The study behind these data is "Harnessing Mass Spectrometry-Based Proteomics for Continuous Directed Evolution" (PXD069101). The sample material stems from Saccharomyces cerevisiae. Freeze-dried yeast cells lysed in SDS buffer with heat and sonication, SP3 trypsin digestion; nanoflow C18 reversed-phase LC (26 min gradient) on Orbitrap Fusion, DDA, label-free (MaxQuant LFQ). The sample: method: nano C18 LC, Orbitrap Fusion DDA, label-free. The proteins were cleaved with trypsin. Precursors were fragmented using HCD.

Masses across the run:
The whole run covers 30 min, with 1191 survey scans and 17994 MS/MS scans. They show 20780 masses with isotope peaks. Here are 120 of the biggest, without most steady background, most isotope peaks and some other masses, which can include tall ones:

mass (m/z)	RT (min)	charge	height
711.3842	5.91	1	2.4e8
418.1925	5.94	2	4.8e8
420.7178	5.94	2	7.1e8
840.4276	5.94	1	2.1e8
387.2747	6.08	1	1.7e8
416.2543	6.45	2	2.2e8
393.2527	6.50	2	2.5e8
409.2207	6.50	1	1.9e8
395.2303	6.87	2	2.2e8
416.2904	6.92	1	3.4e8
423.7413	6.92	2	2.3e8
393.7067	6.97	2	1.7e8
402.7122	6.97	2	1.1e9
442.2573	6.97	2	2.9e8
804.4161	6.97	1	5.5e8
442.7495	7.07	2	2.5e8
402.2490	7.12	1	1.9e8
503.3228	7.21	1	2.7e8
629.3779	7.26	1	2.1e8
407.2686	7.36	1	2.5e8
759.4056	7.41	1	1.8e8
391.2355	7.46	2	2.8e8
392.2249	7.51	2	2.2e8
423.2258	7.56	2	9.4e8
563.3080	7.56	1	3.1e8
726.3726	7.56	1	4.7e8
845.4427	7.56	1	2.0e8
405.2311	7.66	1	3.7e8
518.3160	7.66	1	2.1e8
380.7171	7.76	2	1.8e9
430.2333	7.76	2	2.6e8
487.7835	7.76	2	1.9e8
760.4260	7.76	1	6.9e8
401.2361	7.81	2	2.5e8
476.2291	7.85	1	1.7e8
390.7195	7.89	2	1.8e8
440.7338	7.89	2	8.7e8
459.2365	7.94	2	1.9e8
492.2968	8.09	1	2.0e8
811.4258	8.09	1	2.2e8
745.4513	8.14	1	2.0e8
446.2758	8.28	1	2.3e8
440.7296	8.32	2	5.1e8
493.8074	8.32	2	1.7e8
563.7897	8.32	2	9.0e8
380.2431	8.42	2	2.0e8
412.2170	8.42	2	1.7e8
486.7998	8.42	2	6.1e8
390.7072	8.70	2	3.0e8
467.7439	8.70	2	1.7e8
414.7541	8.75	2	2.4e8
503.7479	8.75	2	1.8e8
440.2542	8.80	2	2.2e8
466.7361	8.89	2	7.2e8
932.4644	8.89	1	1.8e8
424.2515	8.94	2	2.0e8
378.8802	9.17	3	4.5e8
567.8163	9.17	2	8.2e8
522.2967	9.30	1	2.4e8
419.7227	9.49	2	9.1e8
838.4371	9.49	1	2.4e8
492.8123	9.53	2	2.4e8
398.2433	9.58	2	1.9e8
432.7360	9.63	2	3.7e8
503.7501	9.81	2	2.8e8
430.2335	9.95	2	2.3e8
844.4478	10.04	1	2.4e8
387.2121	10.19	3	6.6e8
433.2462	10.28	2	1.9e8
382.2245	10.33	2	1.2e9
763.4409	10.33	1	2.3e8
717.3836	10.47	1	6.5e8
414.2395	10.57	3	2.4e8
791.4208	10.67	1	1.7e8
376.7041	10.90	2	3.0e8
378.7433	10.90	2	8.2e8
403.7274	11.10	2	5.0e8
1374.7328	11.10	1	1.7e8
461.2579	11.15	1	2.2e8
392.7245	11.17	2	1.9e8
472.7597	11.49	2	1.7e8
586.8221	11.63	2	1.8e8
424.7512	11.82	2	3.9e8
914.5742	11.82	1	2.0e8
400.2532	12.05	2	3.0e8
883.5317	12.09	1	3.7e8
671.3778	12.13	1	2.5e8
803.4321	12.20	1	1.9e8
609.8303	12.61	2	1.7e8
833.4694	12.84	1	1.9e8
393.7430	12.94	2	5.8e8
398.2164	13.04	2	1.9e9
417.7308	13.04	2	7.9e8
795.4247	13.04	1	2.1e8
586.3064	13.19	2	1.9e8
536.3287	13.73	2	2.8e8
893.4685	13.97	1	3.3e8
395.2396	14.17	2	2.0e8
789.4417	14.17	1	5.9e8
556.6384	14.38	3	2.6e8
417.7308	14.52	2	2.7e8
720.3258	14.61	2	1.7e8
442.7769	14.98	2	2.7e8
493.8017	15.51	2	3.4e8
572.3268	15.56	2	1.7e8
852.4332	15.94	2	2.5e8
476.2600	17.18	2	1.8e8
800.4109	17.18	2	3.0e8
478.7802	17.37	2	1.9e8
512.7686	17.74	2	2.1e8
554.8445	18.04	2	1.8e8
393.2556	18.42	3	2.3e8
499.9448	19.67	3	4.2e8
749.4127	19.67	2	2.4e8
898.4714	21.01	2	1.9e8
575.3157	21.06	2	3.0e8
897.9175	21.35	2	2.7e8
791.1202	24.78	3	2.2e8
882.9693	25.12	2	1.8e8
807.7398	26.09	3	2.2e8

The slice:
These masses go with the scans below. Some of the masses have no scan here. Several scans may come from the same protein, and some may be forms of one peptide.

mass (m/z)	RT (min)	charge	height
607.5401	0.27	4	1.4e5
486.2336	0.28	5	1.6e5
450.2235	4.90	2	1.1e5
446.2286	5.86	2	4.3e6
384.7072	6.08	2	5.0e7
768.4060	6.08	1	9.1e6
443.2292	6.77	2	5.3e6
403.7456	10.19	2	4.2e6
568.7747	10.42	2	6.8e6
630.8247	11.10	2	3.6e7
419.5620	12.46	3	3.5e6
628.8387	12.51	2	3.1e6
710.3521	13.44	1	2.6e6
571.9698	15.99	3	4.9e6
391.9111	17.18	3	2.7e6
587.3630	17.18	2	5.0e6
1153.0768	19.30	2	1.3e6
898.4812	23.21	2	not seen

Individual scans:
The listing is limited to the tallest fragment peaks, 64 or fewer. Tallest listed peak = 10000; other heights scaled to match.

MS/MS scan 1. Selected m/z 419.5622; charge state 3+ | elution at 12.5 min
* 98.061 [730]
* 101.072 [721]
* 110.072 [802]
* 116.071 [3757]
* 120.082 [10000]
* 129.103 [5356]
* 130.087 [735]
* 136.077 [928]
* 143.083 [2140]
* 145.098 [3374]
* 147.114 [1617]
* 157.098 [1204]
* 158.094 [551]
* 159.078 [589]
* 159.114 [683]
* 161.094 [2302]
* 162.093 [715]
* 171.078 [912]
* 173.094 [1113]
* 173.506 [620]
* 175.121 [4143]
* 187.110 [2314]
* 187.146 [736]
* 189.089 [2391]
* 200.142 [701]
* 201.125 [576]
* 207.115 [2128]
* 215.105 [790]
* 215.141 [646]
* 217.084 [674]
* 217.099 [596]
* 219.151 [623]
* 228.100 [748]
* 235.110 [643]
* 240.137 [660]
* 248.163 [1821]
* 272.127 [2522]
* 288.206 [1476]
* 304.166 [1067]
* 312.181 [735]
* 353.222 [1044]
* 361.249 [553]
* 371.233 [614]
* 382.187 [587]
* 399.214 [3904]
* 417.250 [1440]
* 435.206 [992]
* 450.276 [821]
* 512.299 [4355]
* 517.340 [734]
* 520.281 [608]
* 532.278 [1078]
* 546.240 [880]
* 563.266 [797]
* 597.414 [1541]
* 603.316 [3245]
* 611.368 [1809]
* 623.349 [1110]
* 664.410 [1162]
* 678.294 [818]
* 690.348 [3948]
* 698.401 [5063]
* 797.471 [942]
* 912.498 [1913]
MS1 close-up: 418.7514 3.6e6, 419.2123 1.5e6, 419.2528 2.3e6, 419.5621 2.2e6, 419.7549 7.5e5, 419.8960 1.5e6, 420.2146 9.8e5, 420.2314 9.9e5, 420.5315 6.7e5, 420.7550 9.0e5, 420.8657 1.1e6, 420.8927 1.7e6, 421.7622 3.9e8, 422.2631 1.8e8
Possible identities:
* STGVDVSVISHR (confidence 0.99)
Protein: Actin-related protein 3 (ARP3, P47117)
Ion assignments: y1 = 175.121, y2 = 312.181, y3 = 399.214, y4 = 512.299, y5 = 611.368, y6 = 698.401, y7 = 797.471, y8 = 912.498, b2 = 189.089, y1-NH3 = 158.094, y3-NH3 = 382.187, b2-H2O = 171.078, b3-H2O = 228.100, a2 = 161.094, GVD internal = 272.127, imm. H = 110.072

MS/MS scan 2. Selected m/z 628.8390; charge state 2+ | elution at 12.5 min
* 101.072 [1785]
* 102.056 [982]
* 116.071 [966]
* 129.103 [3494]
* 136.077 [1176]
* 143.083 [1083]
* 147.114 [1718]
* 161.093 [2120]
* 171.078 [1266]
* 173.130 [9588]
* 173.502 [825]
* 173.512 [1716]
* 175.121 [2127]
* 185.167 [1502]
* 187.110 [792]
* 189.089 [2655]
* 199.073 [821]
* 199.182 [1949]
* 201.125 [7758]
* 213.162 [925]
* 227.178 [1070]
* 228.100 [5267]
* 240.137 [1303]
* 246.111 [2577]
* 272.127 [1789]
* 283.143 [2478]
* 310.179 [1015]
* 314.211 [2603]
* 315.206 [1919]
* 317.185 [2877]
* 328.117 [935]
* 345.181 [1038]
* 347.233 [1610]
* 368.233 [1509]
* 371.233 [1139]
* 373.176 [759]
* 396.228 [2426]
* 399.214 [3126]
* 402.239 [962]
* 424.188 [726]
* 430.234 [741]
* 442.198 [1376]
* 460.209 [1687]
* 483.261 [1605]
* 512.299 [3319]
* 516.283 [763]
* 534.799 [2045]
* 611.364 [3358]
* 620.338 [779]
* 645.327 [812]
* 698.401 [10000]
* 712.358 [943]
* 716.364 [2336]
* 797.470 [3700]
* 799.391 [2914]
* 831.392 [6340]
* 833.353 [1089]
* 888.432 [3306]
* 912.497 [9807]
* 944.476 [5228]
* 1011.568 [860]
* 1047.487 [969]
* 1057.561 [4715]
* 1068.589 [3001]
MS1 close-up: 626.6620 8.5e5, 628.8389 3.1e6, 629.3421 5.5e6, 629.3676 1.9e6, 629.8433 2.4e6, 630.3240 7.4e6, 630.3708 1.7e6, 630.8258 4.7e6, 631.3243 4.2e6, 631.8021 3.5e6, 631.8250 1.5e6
Same neutral mass as scan 1, in a different charge state and at about the same time. Shared peaks include that scan's b2, y1, y3, y4, y5, y6, y7 and y8.
Possible identities:
* STGVDVSVISHR (confidence 0.99)
Protein: Actin-related protein 3 (ARP3, P47117)
Ion assignments: y1 = 175.121, y3 = 399.214, y4 = 512.299, y5 = 611.364, y6 = 698.401, y7 = 797.470, y8 = 912.497, y9 = 1011.568, y10 = 1068.589, y10++ = 534.799, b2 = 189.089, b3 = 246.111, b4 = 345.181, b5 = 460.209, b2-H2O = 171.078, b3-H2O = 228.100, b5-H2O = 442.198, a2 = 161.093, a4 = 317.185, GVD internal = 272.127, TGVD internal = 373.176

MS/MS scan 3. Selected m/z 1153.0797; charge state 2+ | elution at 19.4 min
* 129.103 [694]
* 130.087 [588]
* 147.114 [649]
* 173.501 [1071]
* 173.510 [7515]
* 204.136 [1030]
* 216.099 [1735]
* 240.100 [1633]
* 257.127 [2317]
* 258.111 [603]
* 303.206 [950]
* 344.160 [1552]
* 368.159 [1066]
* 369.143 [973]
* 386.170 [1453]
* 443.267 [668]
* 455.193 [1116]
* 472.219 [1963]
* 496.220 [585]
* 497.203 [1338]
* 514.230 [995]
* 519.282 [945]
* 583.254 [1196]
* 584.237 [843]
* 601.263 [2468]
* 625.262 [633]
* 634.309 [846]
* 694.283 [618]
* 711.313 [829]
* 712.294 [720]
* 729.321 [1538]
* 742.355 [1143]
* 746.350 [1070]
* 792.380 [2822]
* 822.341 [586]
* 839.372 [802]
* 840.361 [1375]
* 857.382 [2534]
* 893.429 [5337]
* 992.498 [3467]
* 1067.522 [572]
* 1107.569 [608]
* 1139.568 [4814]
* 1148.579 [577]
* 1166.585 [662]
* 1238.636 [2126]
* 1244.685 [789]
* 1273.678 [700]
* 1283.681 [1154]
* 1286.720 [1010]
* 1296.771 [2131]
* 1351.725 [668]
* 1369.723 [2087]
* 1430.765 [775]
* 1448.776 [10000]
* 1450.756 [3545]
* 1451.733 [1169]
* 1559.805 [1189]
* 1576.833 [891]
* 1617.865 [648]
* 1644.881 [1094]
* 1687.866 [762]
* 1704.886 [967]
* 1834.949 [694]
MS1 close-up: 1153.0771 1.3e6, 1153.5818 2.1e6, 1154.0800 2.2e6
Possible identities:
* SQQQEQQPIVFVTGTDTDVGK (confidence 0.99)
Protein: Dethiobiotin synthetase (BIO4, P53630)
Ion assignments: y1 = 147.114, y2 = 204.136, y3 = 303.206, y5 = 519.282, y6 = 634.309, y8 = 792.380, y9 = 893.429, y10 = 992.498, y11 = 1139.568, y12 = 1238.636, y13 = 1351.725, y14 = 1448.776, y15 = 1576.833, y16 = 1704.886, b2 = 216.099, b3 = 344.160, b4 = 472.219, b5 = 601.263, b6 = 729.321, b7 = 857.382, b9 = 1067.522, b10 = 1166.585, y1-H2O = 129.103, y1-NH3 = 130.087, y14-H2O = 1430.765, y15-NH3 = 1559.805, y16-NH3 = 1687.866, b4-NH3 = 455.193, b5-H2O = 583.254, b5-NH3 = 584.237, b6-H2O = 711.313, b6-NH3 = 712.294, b7-H2O = 839.372, b7-NH3 = 840.361, b10-H2O = 1148.579, QE-H2O internal = 240.100, QQ internal = 257.127, QE internal = 258.111, QQE-H2O internal = 368.159, QQE internal = 386.170, QQQE internal = 514.230

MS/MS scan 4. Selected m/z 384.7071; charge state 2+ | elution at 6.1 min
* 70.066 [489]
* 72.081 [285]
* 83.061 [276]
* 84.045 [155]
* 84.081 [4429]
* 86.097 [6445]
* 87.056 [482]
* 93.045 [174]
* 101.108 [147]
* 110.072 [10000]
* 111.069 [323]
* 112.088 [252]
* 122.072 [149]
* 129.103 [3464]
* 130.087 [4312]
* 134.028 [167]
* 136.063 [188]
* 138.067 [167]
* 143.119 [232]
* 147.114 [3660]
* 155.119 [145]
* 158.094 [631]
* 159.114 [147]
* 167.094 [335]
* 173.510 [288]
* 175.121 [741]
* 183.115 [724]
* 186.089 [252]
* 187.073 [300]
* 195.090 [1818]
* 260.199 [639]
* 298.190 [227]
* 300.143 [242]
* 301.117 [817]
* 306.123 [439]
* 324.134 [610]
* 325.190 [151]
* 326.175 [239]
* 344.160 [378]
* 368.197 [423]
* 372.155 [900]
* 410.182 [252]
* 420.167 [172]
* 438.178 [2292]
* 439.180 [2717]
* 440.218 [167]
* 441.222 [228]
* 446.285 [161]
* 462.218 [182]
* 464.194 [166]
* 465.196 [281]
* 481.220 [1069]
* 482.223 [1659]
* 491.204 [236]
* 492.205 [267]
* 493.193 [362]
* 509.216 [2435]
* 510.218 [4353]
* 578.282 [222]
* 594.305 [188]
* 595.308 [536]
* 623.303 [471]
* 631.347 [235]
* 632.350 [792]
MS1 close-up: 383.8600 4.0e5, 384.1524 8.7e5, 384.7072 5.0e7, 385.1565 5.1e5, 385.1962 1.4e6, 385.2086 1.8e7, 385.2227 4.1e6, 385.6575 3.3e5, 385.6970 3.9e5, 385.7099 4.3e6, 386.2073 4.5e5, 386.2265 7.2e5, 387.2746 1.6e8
Possible identities:
* HGENALK (confidence 0.99)
Protein: Homocysteine/cysteine synthase (MET17, P06106)
Ion assignments: y1 = 147.114, y2 = 260.199, y6 = 631.347, b2 = 195.090, b3 = 324.134, b4 = 438.178, b5 = 509.216, y1-H2O = 129.103, y1-NH3 = 130.087, b3-H2O = 306.123, b4-H2O = 420.167, b5-H2O = 491.204, a2 = 167.094, a4 = 410.182, a5 = 481.220, NA-CO internal = 158.094, NA internal = 186.089, GE internal = 187.073, GEN internal = 301.117, GENA internal = 372.155, imm. E-H2O = 84.045, imm. K-NH3 = 84.081, imm. L/I = 86.097, imm. N = 87.056, imm. K = 101.108, imm. H = 110.072

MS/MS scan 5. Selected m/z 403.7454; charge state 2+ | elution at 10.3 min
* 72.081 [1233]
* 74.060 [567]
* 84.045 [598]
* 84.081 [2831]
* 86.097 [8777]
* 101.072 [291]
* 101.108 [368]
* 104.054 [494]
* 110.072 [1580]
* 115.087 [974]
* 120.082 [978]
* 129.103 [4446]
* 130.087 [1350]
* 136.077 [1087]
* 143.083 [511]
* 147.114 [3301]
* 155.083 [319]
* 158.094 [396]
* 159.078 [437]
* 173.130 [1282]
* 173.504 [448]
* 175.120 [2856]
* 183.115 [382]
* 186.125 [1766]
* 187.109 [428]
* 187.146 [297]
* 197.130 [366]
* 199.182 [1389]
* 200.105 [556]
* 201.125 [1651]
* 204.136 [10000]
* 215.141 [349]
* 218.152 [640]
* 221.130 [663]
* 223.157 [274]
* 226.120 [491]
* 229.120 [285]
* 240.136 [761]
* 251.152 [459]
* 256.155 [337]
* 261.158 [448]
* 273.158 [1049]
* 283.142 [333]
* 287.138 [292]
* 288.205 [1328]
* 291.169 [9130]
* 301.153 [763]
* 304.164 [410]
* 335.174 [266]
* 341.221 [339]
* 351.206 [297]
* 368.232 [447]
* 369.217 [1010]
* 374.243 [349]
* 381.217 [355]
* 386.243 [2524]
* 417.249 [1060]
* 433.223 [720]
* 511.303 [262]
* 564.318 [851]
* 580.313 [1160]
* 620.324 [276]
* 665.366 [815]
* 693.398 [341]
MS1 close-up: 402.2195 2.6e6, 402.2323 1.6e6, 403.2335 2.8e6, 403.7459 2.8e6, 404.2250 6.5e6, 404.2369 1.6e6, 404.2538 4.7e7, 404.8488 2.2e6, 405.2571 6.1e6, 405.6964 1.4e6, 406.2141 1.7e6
Possible identities:
* IIGAAYAK (confidence 0.98)
Protein: Protein phosphatase 2C homolog 7, mitochondrial (PTC7, P38797)
Ion assignments: y1 = 147.114, y2 = 218.152, y3 = 381.217, y6 = 580.313, y7 = 693.398, y1-H2O = 129.103, y1-NH3 = 130.087, y2-NH3 = 201.125, a2 = 199.182, GAA internal = 200.105, imm. K-NH3 = 84.081, imm. L/I = 86.097, imm. K = 101.108, imm. Y = 136.077

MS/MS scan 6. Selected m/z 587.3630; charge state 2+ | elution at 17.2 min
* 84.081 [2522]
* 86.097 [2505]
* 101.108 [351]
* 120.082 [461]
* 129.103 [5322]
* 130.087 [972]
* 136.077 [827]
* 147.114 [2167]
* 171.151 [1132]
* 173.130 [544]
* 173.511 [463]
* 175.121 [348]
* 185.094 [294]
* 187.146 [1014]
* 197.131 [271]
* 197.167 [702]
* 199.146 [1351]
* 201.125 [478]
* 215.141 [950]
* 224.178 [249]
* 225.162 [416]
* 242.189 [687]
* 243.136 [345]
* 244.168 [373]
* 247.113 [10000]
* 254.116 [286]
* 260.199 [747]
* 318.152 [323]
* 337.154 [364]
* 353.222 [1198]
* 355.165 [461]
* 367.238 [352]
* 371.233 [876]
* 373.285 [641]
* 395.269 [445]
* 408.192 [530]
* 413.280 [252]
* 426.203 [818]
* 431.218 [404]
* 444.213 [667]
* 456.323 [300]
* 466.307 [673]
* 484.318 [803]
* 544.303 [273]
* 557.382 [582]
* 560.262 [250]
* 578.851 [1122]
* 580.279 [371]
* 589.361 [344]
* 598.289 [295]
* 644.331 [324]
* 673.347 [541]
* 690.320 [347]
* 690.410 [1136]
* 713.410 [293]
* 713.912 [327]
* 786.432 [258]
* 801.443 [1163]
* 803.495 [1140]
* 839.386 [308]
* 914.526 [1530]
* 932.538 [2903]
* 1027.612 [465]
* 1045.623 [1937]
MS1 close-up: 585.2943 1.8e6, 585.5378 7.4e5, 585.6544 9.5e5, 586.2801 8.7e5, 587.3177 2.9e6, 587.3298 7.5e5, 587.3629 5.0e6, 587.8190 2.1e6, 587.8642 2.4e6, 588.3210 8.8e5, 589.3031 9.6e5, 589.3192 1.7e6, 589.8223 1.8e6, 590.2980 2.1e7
Possible identities:
* KLEITTDLIK (confidence 0.99)
Protein: Dethiobiotin synthetase (BIO4, P53630)
Ion assignments: y1 = 147.114, y2 = 260.199, y3 = 373.285, y5 = 589.361, y6 = 690.410, y7 = 803.495, y8 = 932.538, y9 = 1045.623, b2 = 242.189, b3 = 371.233, b4 = 484.318, b7 = 801.443, b8 = 914.526, b9 = 1027.612, y1-H2O = 129.103, y1-NH3 = 130.087, b2-H2O = 224.178, b2-NH3 = 225.162, b3-H2O = 353.222, b4-H2O = 466.307, a1 = 101.108, a4 = 456.323, p-NH3++ = 578.851, ITTD internal = 431.218, imm. K-NH3 = 84.081, imm. L/I = 86.097

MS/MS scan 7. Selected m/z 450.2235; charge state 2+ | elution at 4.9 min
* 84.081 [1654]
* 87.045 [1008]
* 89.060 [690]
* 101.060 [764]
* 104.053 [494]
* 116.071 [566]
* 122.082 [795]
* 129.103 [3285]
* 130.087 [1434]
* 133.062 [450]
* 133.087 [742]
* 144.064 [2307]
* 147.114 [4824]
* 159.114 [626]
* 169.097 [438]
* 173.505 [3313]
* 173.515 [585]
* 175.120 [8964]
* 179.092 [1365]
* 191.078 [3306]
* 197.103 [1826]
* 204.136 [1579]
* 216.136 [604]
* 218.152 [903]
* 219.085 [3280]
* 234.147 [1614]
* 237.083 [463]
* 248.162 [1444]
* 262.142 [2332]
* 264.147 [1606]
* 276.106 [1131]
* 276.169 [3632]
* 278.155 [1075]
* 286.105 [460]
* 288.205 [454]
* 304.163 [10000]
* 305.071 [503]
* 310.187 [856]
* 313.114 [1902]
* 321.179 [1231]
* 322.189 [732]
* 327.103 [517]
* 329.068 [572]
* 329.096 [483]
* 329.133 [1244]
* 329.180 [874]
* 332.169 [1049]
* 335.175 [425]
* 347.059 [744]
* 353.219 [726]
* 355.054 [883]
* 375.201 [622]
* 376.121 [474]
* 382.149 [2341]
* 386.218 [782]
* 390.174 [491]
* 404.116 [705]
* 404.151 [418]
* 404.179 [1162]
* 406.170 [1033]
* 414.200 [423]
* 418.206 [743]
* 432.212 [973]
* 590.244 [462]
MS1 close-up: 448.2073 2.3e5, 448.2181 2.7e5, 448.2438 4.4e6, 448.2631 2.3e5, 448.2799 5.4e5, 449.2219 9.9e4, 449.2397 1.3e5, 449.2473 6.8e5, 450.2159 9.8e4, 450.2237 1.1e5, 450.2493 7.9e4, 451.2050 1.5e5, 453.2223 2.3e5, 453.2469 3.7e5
Possible identities: none found

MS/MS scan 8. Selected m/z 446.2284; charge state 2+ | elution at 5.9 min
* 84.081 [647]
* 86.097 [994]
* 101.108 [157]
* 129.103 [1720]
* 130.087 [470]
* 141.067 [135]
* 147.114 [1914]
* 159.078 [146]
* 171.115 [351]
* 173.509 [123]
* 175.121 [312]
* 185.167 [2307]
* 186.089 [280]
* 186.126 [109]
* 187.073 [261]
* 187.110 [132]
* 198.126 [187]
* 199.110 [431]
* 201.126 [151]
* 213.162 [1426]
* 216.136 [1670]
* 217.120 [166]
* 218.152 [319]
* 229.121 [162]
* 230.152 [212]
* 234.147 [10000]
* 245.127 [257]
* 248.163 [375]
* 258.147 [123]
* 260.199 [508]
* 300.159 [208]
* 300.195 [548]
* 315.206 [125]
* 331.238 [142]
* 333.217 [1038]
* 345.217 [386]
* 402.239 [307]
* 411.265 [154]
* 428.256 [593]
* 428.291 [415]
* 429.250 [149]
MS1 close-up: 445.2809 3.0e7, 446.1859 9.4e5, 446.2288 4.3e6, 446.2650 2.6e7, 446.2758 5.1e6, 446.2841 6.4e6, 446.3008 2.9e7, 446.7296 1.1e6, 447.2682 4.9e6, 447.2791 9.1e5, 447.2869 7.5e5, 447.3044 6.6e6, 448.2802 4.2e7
Possible identities:
* ADEDVSKK (confidence 0.90)
Protein: tRNA-aminoacylation cofactor ARC1 (ARC1, P46672)
Ion assignments: y1 = 147.114, b2 = 187.073, y1-H2O = 129.103, y1-NH3 = 130.087, y3-NH3 = 345.217, a2 = 159.078, imm. K-NH3 = 84.081, imm. K = 101.108

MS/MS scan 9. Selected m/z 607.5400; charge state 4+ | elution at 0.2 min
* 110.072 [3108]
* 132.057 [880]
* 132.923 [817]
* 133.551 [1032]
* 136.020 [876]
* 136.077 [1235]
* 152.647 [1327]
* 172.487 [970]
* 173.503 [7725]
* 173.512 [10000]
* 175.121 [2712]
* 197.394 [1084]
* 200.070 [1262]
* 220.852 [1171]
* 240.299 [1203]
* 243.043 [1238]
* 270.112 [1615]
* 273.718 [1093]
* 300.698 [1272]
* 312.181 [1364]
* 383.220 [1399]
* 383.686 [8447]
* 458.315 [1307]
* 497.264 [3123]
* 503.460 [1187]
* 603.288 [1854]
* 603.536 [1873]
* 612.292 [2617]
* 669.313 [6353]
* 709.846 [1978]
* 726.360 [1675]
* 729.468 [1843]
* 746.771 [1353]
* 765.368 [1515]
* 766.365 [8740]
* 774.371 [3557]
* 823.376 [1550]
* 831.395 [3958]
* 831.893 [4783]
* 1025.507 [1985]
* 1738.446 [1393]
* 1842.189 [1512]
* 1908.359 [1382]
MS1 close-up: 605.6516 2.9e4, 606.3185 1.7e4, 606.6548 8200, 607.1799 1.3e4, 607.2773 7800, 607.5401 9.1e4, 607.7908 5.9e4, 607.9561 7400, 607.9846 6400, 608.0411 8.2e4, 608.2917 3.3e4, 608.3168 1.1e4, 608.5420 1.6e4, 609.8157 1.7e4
Possible identities:
* PSHFDTVQLHAGQENPGDNAHR (confidence 0.90)
Protein: Homocysteine/cysteine synthase (MET17, P06106)
Ion assignments: y1 = 175.121, y2 = 312.181, y3 = 383.220, y4 = 497.264, y5 = 612.292, y6 = 669.313, y7 = 766.365, y7++ = 383.686, b9 = 1025.507, b13++ = 709.846, b14++ = 774.371, b15++ = 831.395, b14-H2O++ = 765.368, p-NH3++++ = 603.288, PGD internal = 270.112, imm. H = 110.072, p-NH3++++ isotope = 603.536, b15++ isotope = 831.893

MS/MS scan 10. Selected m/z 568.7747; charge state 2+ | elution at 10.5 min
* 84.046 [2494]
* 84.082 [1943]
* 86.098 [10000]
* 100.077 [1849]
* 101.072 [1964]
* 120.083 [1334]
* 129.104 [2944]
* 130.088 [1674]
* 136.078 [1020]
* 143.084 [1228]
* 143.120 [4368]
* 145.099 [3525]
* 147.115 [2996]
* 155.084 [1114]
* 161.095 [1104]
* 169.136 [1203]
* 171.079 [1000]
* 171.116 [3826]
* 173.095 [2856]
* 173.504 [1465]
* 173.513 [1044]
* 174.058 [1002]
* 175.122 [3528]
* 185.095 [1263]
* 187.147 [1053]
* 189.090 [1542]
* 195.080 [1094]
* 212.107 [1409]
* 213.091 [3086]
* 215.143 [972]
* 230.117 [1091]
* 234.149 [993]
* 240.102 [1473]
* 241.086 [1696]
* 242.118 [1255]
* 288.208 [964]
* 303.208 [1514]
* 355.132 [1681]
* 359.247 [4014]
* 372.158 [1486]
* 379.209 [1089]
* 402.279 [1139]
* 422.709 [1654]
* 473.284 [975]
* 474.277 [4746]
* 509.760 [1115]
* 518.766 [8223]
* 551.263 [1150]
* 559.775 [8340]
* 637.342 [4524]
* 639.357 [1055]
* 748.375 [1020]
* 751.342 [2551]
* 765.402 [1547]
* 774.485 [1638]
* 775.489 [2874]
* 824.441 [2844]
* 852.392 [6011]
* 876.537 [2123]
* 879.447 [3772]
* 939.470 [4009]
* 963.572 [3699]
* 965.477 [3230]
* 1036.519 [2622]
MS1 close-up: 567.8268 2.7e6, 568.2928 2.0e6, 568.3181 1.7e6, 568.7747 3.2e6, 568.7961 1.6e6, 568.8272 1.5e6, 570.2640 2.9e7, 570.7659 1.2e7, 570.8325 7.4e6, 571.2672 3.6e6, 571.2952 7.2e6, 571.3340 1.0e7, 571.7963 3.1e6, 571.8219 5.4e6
Possible identities:
* QENQYDALR (confidence 0.99)
Protein: Flavohemoprotein (YHB1, P39676)
Ion assignments: y1 = 175.122, y2 = 288.208, y3 = 359.247, y4 = 474.277, y5 = 637.342, y6 = 765.402, y7 = 879.447, b3 = 372.158, y6-NH3 = 748.375, b2-H2O = 240.102, b2-NH3 = 241.086, b3-NH3 = 355.132, a1 = 101.072, a2 = 230.117, p-H2O++ = 559.775, imm. E-H2O = 84.046, imm. L/I = 86.098, imm. Y = 136.078

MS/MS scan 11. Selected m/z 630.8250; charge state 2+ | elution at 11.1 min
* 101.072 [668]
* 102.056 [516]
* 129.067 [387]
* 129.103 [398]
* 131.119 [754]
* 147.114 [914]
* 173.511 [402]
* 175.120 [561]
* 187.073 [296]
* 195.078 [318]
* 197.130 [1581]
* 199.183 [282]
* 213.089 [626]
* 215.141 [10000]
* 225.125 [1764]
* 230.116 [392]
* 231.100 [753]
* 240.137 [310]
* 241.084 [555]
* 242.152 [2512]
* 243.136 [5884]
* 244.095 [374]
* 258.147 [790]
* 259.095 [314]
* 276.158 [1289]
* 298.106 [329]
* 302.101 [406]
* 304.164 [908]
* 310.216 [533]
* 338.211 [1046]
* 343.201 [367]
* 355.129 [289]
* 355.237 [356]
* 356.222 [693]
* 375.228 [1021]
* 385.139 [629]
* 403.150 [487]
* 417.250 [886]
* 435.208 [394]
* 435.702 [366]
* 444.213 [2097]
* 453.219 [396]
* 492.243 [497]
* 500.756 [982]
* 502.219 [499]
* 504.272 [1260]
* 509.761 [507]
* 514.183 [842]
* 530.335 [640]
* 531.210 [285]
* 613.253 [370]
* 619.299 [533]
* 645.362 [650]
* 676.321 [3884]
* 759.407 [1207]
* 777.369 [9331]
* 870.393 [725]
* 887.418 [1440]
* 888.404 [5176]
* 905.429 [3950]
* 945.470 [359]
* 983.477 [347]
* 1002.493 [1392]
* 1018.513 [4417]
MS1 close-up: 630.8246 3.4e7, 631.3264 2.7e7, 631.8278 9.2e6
Possible identities:
* EIIQTGDEVEK (confidence 0.99)
Protein: Homoserine dehydrogenase (HOM6, P31116)
Ion assignments: y1 = 147.114, y2 = 276.158, y3 = 375.228, y4 = 504.272, y5 = 619.299, y6 = 676.321, y7 = 777.369, y8 = 905.429, y8++ = 453.219, y9 = 1018.513, y9++ = 509.761, b2 = 243.136, b3 = 356.222, y1-H2O = 129.103, y2-H2O = 258.147, y8-H2O = 887.418, y8-NH3 = 888.404, y8-H2O++ = 444.213, y9-H2O++ = 500.756, b2-H2O = 225.125, b3-H2O = 338.211, a1 = 102.056, a2 = 215.141, QT internal = 230.116, IQ internal = 242.152, GDE internal = 302.101, IQT internal = 343.201, IIQ internal = 355.237, TGDE internal = 403.150, imm. Q = 101.072

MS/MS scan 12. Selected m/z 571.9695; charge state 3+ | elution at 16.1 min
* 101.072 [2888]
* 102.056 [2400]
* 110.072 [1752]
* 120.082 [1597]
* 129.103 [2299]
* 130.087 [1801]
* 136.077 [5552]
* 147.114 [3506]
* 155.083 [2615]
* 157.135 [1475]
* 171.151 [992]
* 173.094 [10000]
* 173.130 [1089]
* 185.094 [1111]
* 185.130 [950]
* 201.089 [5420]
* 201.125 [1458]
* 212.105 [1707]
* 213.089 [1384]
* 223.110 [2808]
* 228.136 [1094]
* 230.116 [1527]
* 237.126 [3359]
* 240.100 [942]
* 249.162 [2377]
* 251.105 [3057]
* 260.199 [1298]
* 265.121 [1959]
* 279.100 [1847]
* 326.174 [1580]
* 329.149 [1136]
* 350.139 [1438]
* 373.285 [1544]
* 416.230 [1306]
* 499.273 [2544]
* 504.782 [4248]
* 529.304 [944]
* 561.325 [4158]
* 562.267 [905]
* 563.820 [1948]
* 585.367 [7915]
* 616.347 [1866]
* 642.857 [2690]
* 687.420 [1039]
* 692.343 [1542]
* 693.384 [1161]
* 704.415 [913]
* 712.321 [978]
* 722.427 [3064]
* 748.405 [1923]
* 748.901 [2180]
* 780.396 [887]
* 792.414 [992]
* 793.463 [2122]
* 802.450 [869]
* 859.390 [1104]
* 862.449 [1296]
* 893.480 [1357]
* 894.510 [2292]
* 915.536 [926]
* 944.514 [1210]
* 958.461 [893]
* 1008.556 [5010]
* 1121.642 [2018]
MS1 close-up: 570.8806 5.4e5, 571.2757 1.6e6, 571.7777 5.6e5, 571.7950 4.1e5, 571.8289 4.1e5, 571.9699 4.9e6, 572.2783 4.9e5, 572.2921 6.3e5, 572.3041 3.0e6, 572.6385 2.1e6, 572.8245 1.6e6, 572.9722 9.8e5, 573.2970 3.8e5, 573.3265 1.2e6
Possible identities:
* AEQTYINTAHPDLLK (confidence 0.99)
Protein: Vacuolar protein sorting-associated protein 1 (VPS1, P21576)
Ion assignments: y1 = 147.114, y2 = 260.199, y3 = 373.285, y5 = 585.367, y6 = 722.427, y7 = 793.463, y8 = 894.510, y9 = 1008.556, y9++ = 504.782, y10 = 1121.642, y10++ = 561.325, y11++ = 642.857, y12++ = 693.384, b2 = 201.089, b3 = 329.149, y1-H2O = 129.103, y1-NH3 = 130.087, y6-H2O = 704.415, y13-H2O++ = 748.405, y13-NH3++ = 748.901, a2 = 173.094, PD-CO internal = 185.094, QT-H2O internal = 212.105, PD internal = 213.089, IN internal = 228.136, QT internal = 230.116, TY-CO internal = 237.126, TY internal = 265.121, PDL internal = 326.174, imm. Q = 101.072, imm. E = 102.056, imm. H = 110.072, imm. Y = 136.077

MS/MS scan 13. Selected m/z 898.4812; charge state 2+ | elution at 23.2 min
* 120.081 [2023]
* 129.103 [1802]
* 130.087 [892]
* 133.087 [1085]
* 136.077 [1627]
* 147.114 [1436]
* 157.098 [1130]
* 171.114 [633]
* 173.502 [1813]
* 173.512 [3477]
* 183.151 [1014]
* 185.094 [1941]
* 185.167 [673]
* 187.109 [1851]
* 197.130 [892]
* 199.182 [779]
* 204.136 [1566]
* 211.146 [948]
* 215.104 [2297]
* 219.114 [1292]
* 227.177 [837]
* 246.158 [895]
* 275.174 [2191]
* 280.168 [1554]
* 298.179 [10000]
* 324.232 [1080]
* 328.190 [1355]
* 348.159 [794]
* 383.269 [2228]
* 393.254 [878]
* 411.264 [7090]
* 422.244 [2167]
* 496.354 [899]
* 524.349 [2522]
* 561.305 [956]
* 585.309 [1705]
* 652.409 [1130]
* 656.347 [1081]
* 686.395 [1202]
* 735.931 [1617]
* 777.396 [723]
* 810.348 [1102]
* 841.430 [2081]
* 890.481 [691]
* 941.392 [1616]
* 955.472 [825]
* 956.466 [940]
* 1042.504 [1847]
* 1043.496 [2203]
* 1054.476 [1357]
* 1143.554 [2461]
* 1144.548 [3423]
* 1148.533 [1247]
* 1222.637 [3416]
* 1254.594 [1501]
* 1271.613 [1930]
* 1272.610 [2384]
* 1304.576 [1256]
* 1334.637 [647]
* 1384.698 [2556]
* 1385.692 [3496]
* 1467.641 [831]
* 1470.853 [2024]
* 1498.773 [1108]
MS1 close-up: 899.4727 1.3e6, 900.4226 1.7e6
Possible identities: not identified

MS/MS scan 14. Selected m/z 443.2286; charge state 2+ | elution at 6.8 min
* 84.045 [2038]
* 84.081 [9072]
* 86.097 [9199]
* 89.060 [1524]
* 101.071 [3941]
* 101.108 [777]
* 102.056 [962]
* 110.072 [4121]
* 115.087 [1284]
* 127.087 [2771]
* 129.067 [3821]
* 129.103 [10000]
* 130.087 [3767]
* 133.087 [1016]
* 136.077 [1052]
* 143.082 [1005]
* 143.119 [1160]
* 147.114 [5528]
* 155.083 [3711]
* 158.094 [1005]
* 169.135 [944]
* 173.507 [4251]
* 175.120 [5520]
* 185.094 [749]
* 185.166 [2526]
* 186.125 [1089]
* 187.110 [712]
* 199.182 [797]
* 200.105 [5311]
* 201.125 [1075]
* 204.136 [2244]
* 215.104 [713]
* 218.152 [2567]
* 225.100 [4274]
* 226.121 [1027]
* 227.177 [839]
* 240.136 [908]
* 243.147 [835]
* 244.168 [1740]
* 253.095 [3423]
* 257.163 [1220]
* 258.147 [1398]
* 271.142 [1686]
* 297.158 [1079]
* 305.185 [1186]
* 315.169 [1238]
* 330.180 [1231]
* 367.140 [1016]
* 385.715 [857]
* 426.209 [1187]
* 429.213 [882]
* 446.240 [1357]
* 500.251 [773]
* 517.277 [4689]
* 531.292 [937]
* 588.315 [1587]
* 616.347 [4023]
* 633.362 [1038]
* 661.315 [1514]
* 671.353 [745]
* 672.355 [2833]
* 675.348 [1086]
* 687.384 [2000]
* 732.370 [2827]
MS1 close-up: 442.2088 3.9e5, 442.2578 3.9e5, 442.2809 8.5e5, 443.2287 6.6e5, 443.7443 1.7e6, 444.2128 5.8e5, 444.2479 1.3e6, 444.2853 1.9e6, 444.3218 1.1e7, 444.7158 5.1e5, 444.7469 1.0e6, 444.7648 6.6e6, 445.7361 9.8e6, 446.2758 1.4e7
Possible identities:
* DHNITTGK (confidence 0.99)
Protein: CTP synthase 1 (URA7, P28274) (or a close relative)
Ion assignments: y1 = 147.114, y2 = 204.136, y3 = 305.185, y6 = 633.362, y7++ = 385.715, b2 = 253.095, b3 = 367.140, y1-H2O = 129.103, y1-NH3 = 130.087, y2-H2O = 186.125, y2-NH3 = 187.110, a2 = 225.100, imm. K-NH3 = 84.081, imm. L/I = 86.097, imm. K = 101.108, imm. H = 110.072

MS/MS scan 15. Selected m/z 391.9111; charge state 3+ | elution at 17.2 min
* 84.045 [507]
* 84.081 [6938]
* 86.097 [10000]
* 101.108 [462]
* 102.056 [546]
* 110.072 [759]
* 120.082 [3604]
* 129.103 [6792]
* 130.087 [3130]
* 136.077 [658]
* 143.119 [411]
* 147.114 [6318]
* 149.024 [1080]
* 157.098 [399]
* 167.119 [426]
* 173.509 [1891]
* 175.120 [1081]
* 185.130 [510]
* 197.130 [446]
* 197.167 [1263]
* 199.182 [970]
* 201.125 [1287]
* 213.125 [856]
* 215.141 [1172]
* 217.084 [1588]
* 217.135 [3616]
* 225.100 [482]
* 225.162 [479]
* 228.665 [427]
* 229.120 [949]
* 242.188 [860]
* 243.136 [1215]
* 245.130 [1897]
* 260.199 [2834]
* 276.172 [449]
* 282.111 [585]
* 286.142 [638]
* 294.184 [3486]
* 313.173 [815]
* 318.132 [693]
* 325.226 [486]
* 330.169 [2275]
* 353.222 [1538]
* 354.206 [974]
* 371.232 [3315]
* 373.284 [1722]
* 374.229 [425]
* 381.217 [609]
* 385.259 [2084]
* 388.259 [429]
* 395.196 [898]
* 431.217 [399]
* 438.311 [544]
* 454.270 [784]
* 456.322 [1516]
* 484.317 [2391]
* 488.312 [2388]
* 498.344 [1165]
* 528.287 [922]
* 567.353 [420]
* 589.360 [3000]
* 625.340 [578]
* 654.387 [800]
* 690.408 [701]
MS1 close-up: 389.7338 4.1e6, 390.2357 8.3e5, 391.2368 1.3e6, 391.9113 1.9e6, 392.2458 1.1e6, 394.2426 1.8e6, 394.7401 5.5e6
The same neutral mass as scan 6, in a different charge state and at about the same time. Shared peaks include that scan's b2, b3, b4, y1, y2, y3, y5 and y6.
Possible identities:
* KLEITTDLIK (confidence 0.99)
Protein: Dethiobiotin synthetase (BIO4, P53630)
Ion assignments: y1 = 147.114, y2 = 260.199, y3 = 373.284, y4 = 488.312, y5 = 589.360, y6 = 690.408, b2 = 242.188, b3 = 371.232, b4 = 484.317, y1-H2O = 129.103, y1-NH3 = 130.087, b2-NH3 = 225.162, b3-H2O = 353.222, b3-NH3 = 354.206, b5-H2O = 567.353, a1 = 101.108, a4 = 456.322, TTD internal = 318.132, TDL internal = 330.169, ITTD internal = 431.217, imm. E-H2O = 84.045, imm. K-NH3 = 84.081, imm. L/I = 86.097, imm. E = 102.056

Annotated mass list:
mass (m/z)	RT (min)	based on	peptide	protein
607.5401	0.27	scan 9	PSHFDTVQLHAGQENPGDNAHR	MET17
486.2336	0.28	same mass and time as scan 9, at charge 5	PSHFDTVQLHAGQENPGDNAHR	MET17
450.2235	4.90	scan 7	unknown	-
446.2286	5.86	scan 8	ADEDVSKK	ARC1
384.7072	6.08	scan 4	HGENALK	MET17
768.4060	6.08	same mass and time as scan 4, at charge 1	HGENALK	MET17
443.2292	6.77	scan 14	DHNITTGK	URA7 (or a close relative)
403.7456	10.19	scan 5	IIGAAYAK	PTC7
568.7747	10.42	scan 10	QENQYDALR	YHB1
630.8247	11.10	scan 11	EIIQTGDEVEK	HOM6
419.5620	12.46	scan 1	STGVDVSVISHR	ARP3
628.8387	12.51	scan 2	STGVDVSVISHR	ARP3
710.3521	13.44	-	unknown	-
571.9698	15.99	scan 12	AEQTYINTAHPDLLK	VPS1
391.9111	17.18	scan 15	KLEITTDLIK	BIO4
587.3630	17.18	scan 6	KLEITTDLIK	BIO4
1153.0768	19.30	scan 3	SQQQEQQPIVFVTGTDTDVGK	BIO4
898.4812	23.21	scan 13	unknown	-

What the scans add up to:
- Scans 3, 6 and 15: 2 peptides of Dethiobiotin synthetase (BIO4, P53630). These scans cover residues 5-25 and 129-138 of its 237 residues.
- Scans 4 and 9: 2 peptides of Homocysteine/cysteine synthase (MET17, P06106). These scans cover residues 2-23 and 299-305 of its 444 residues.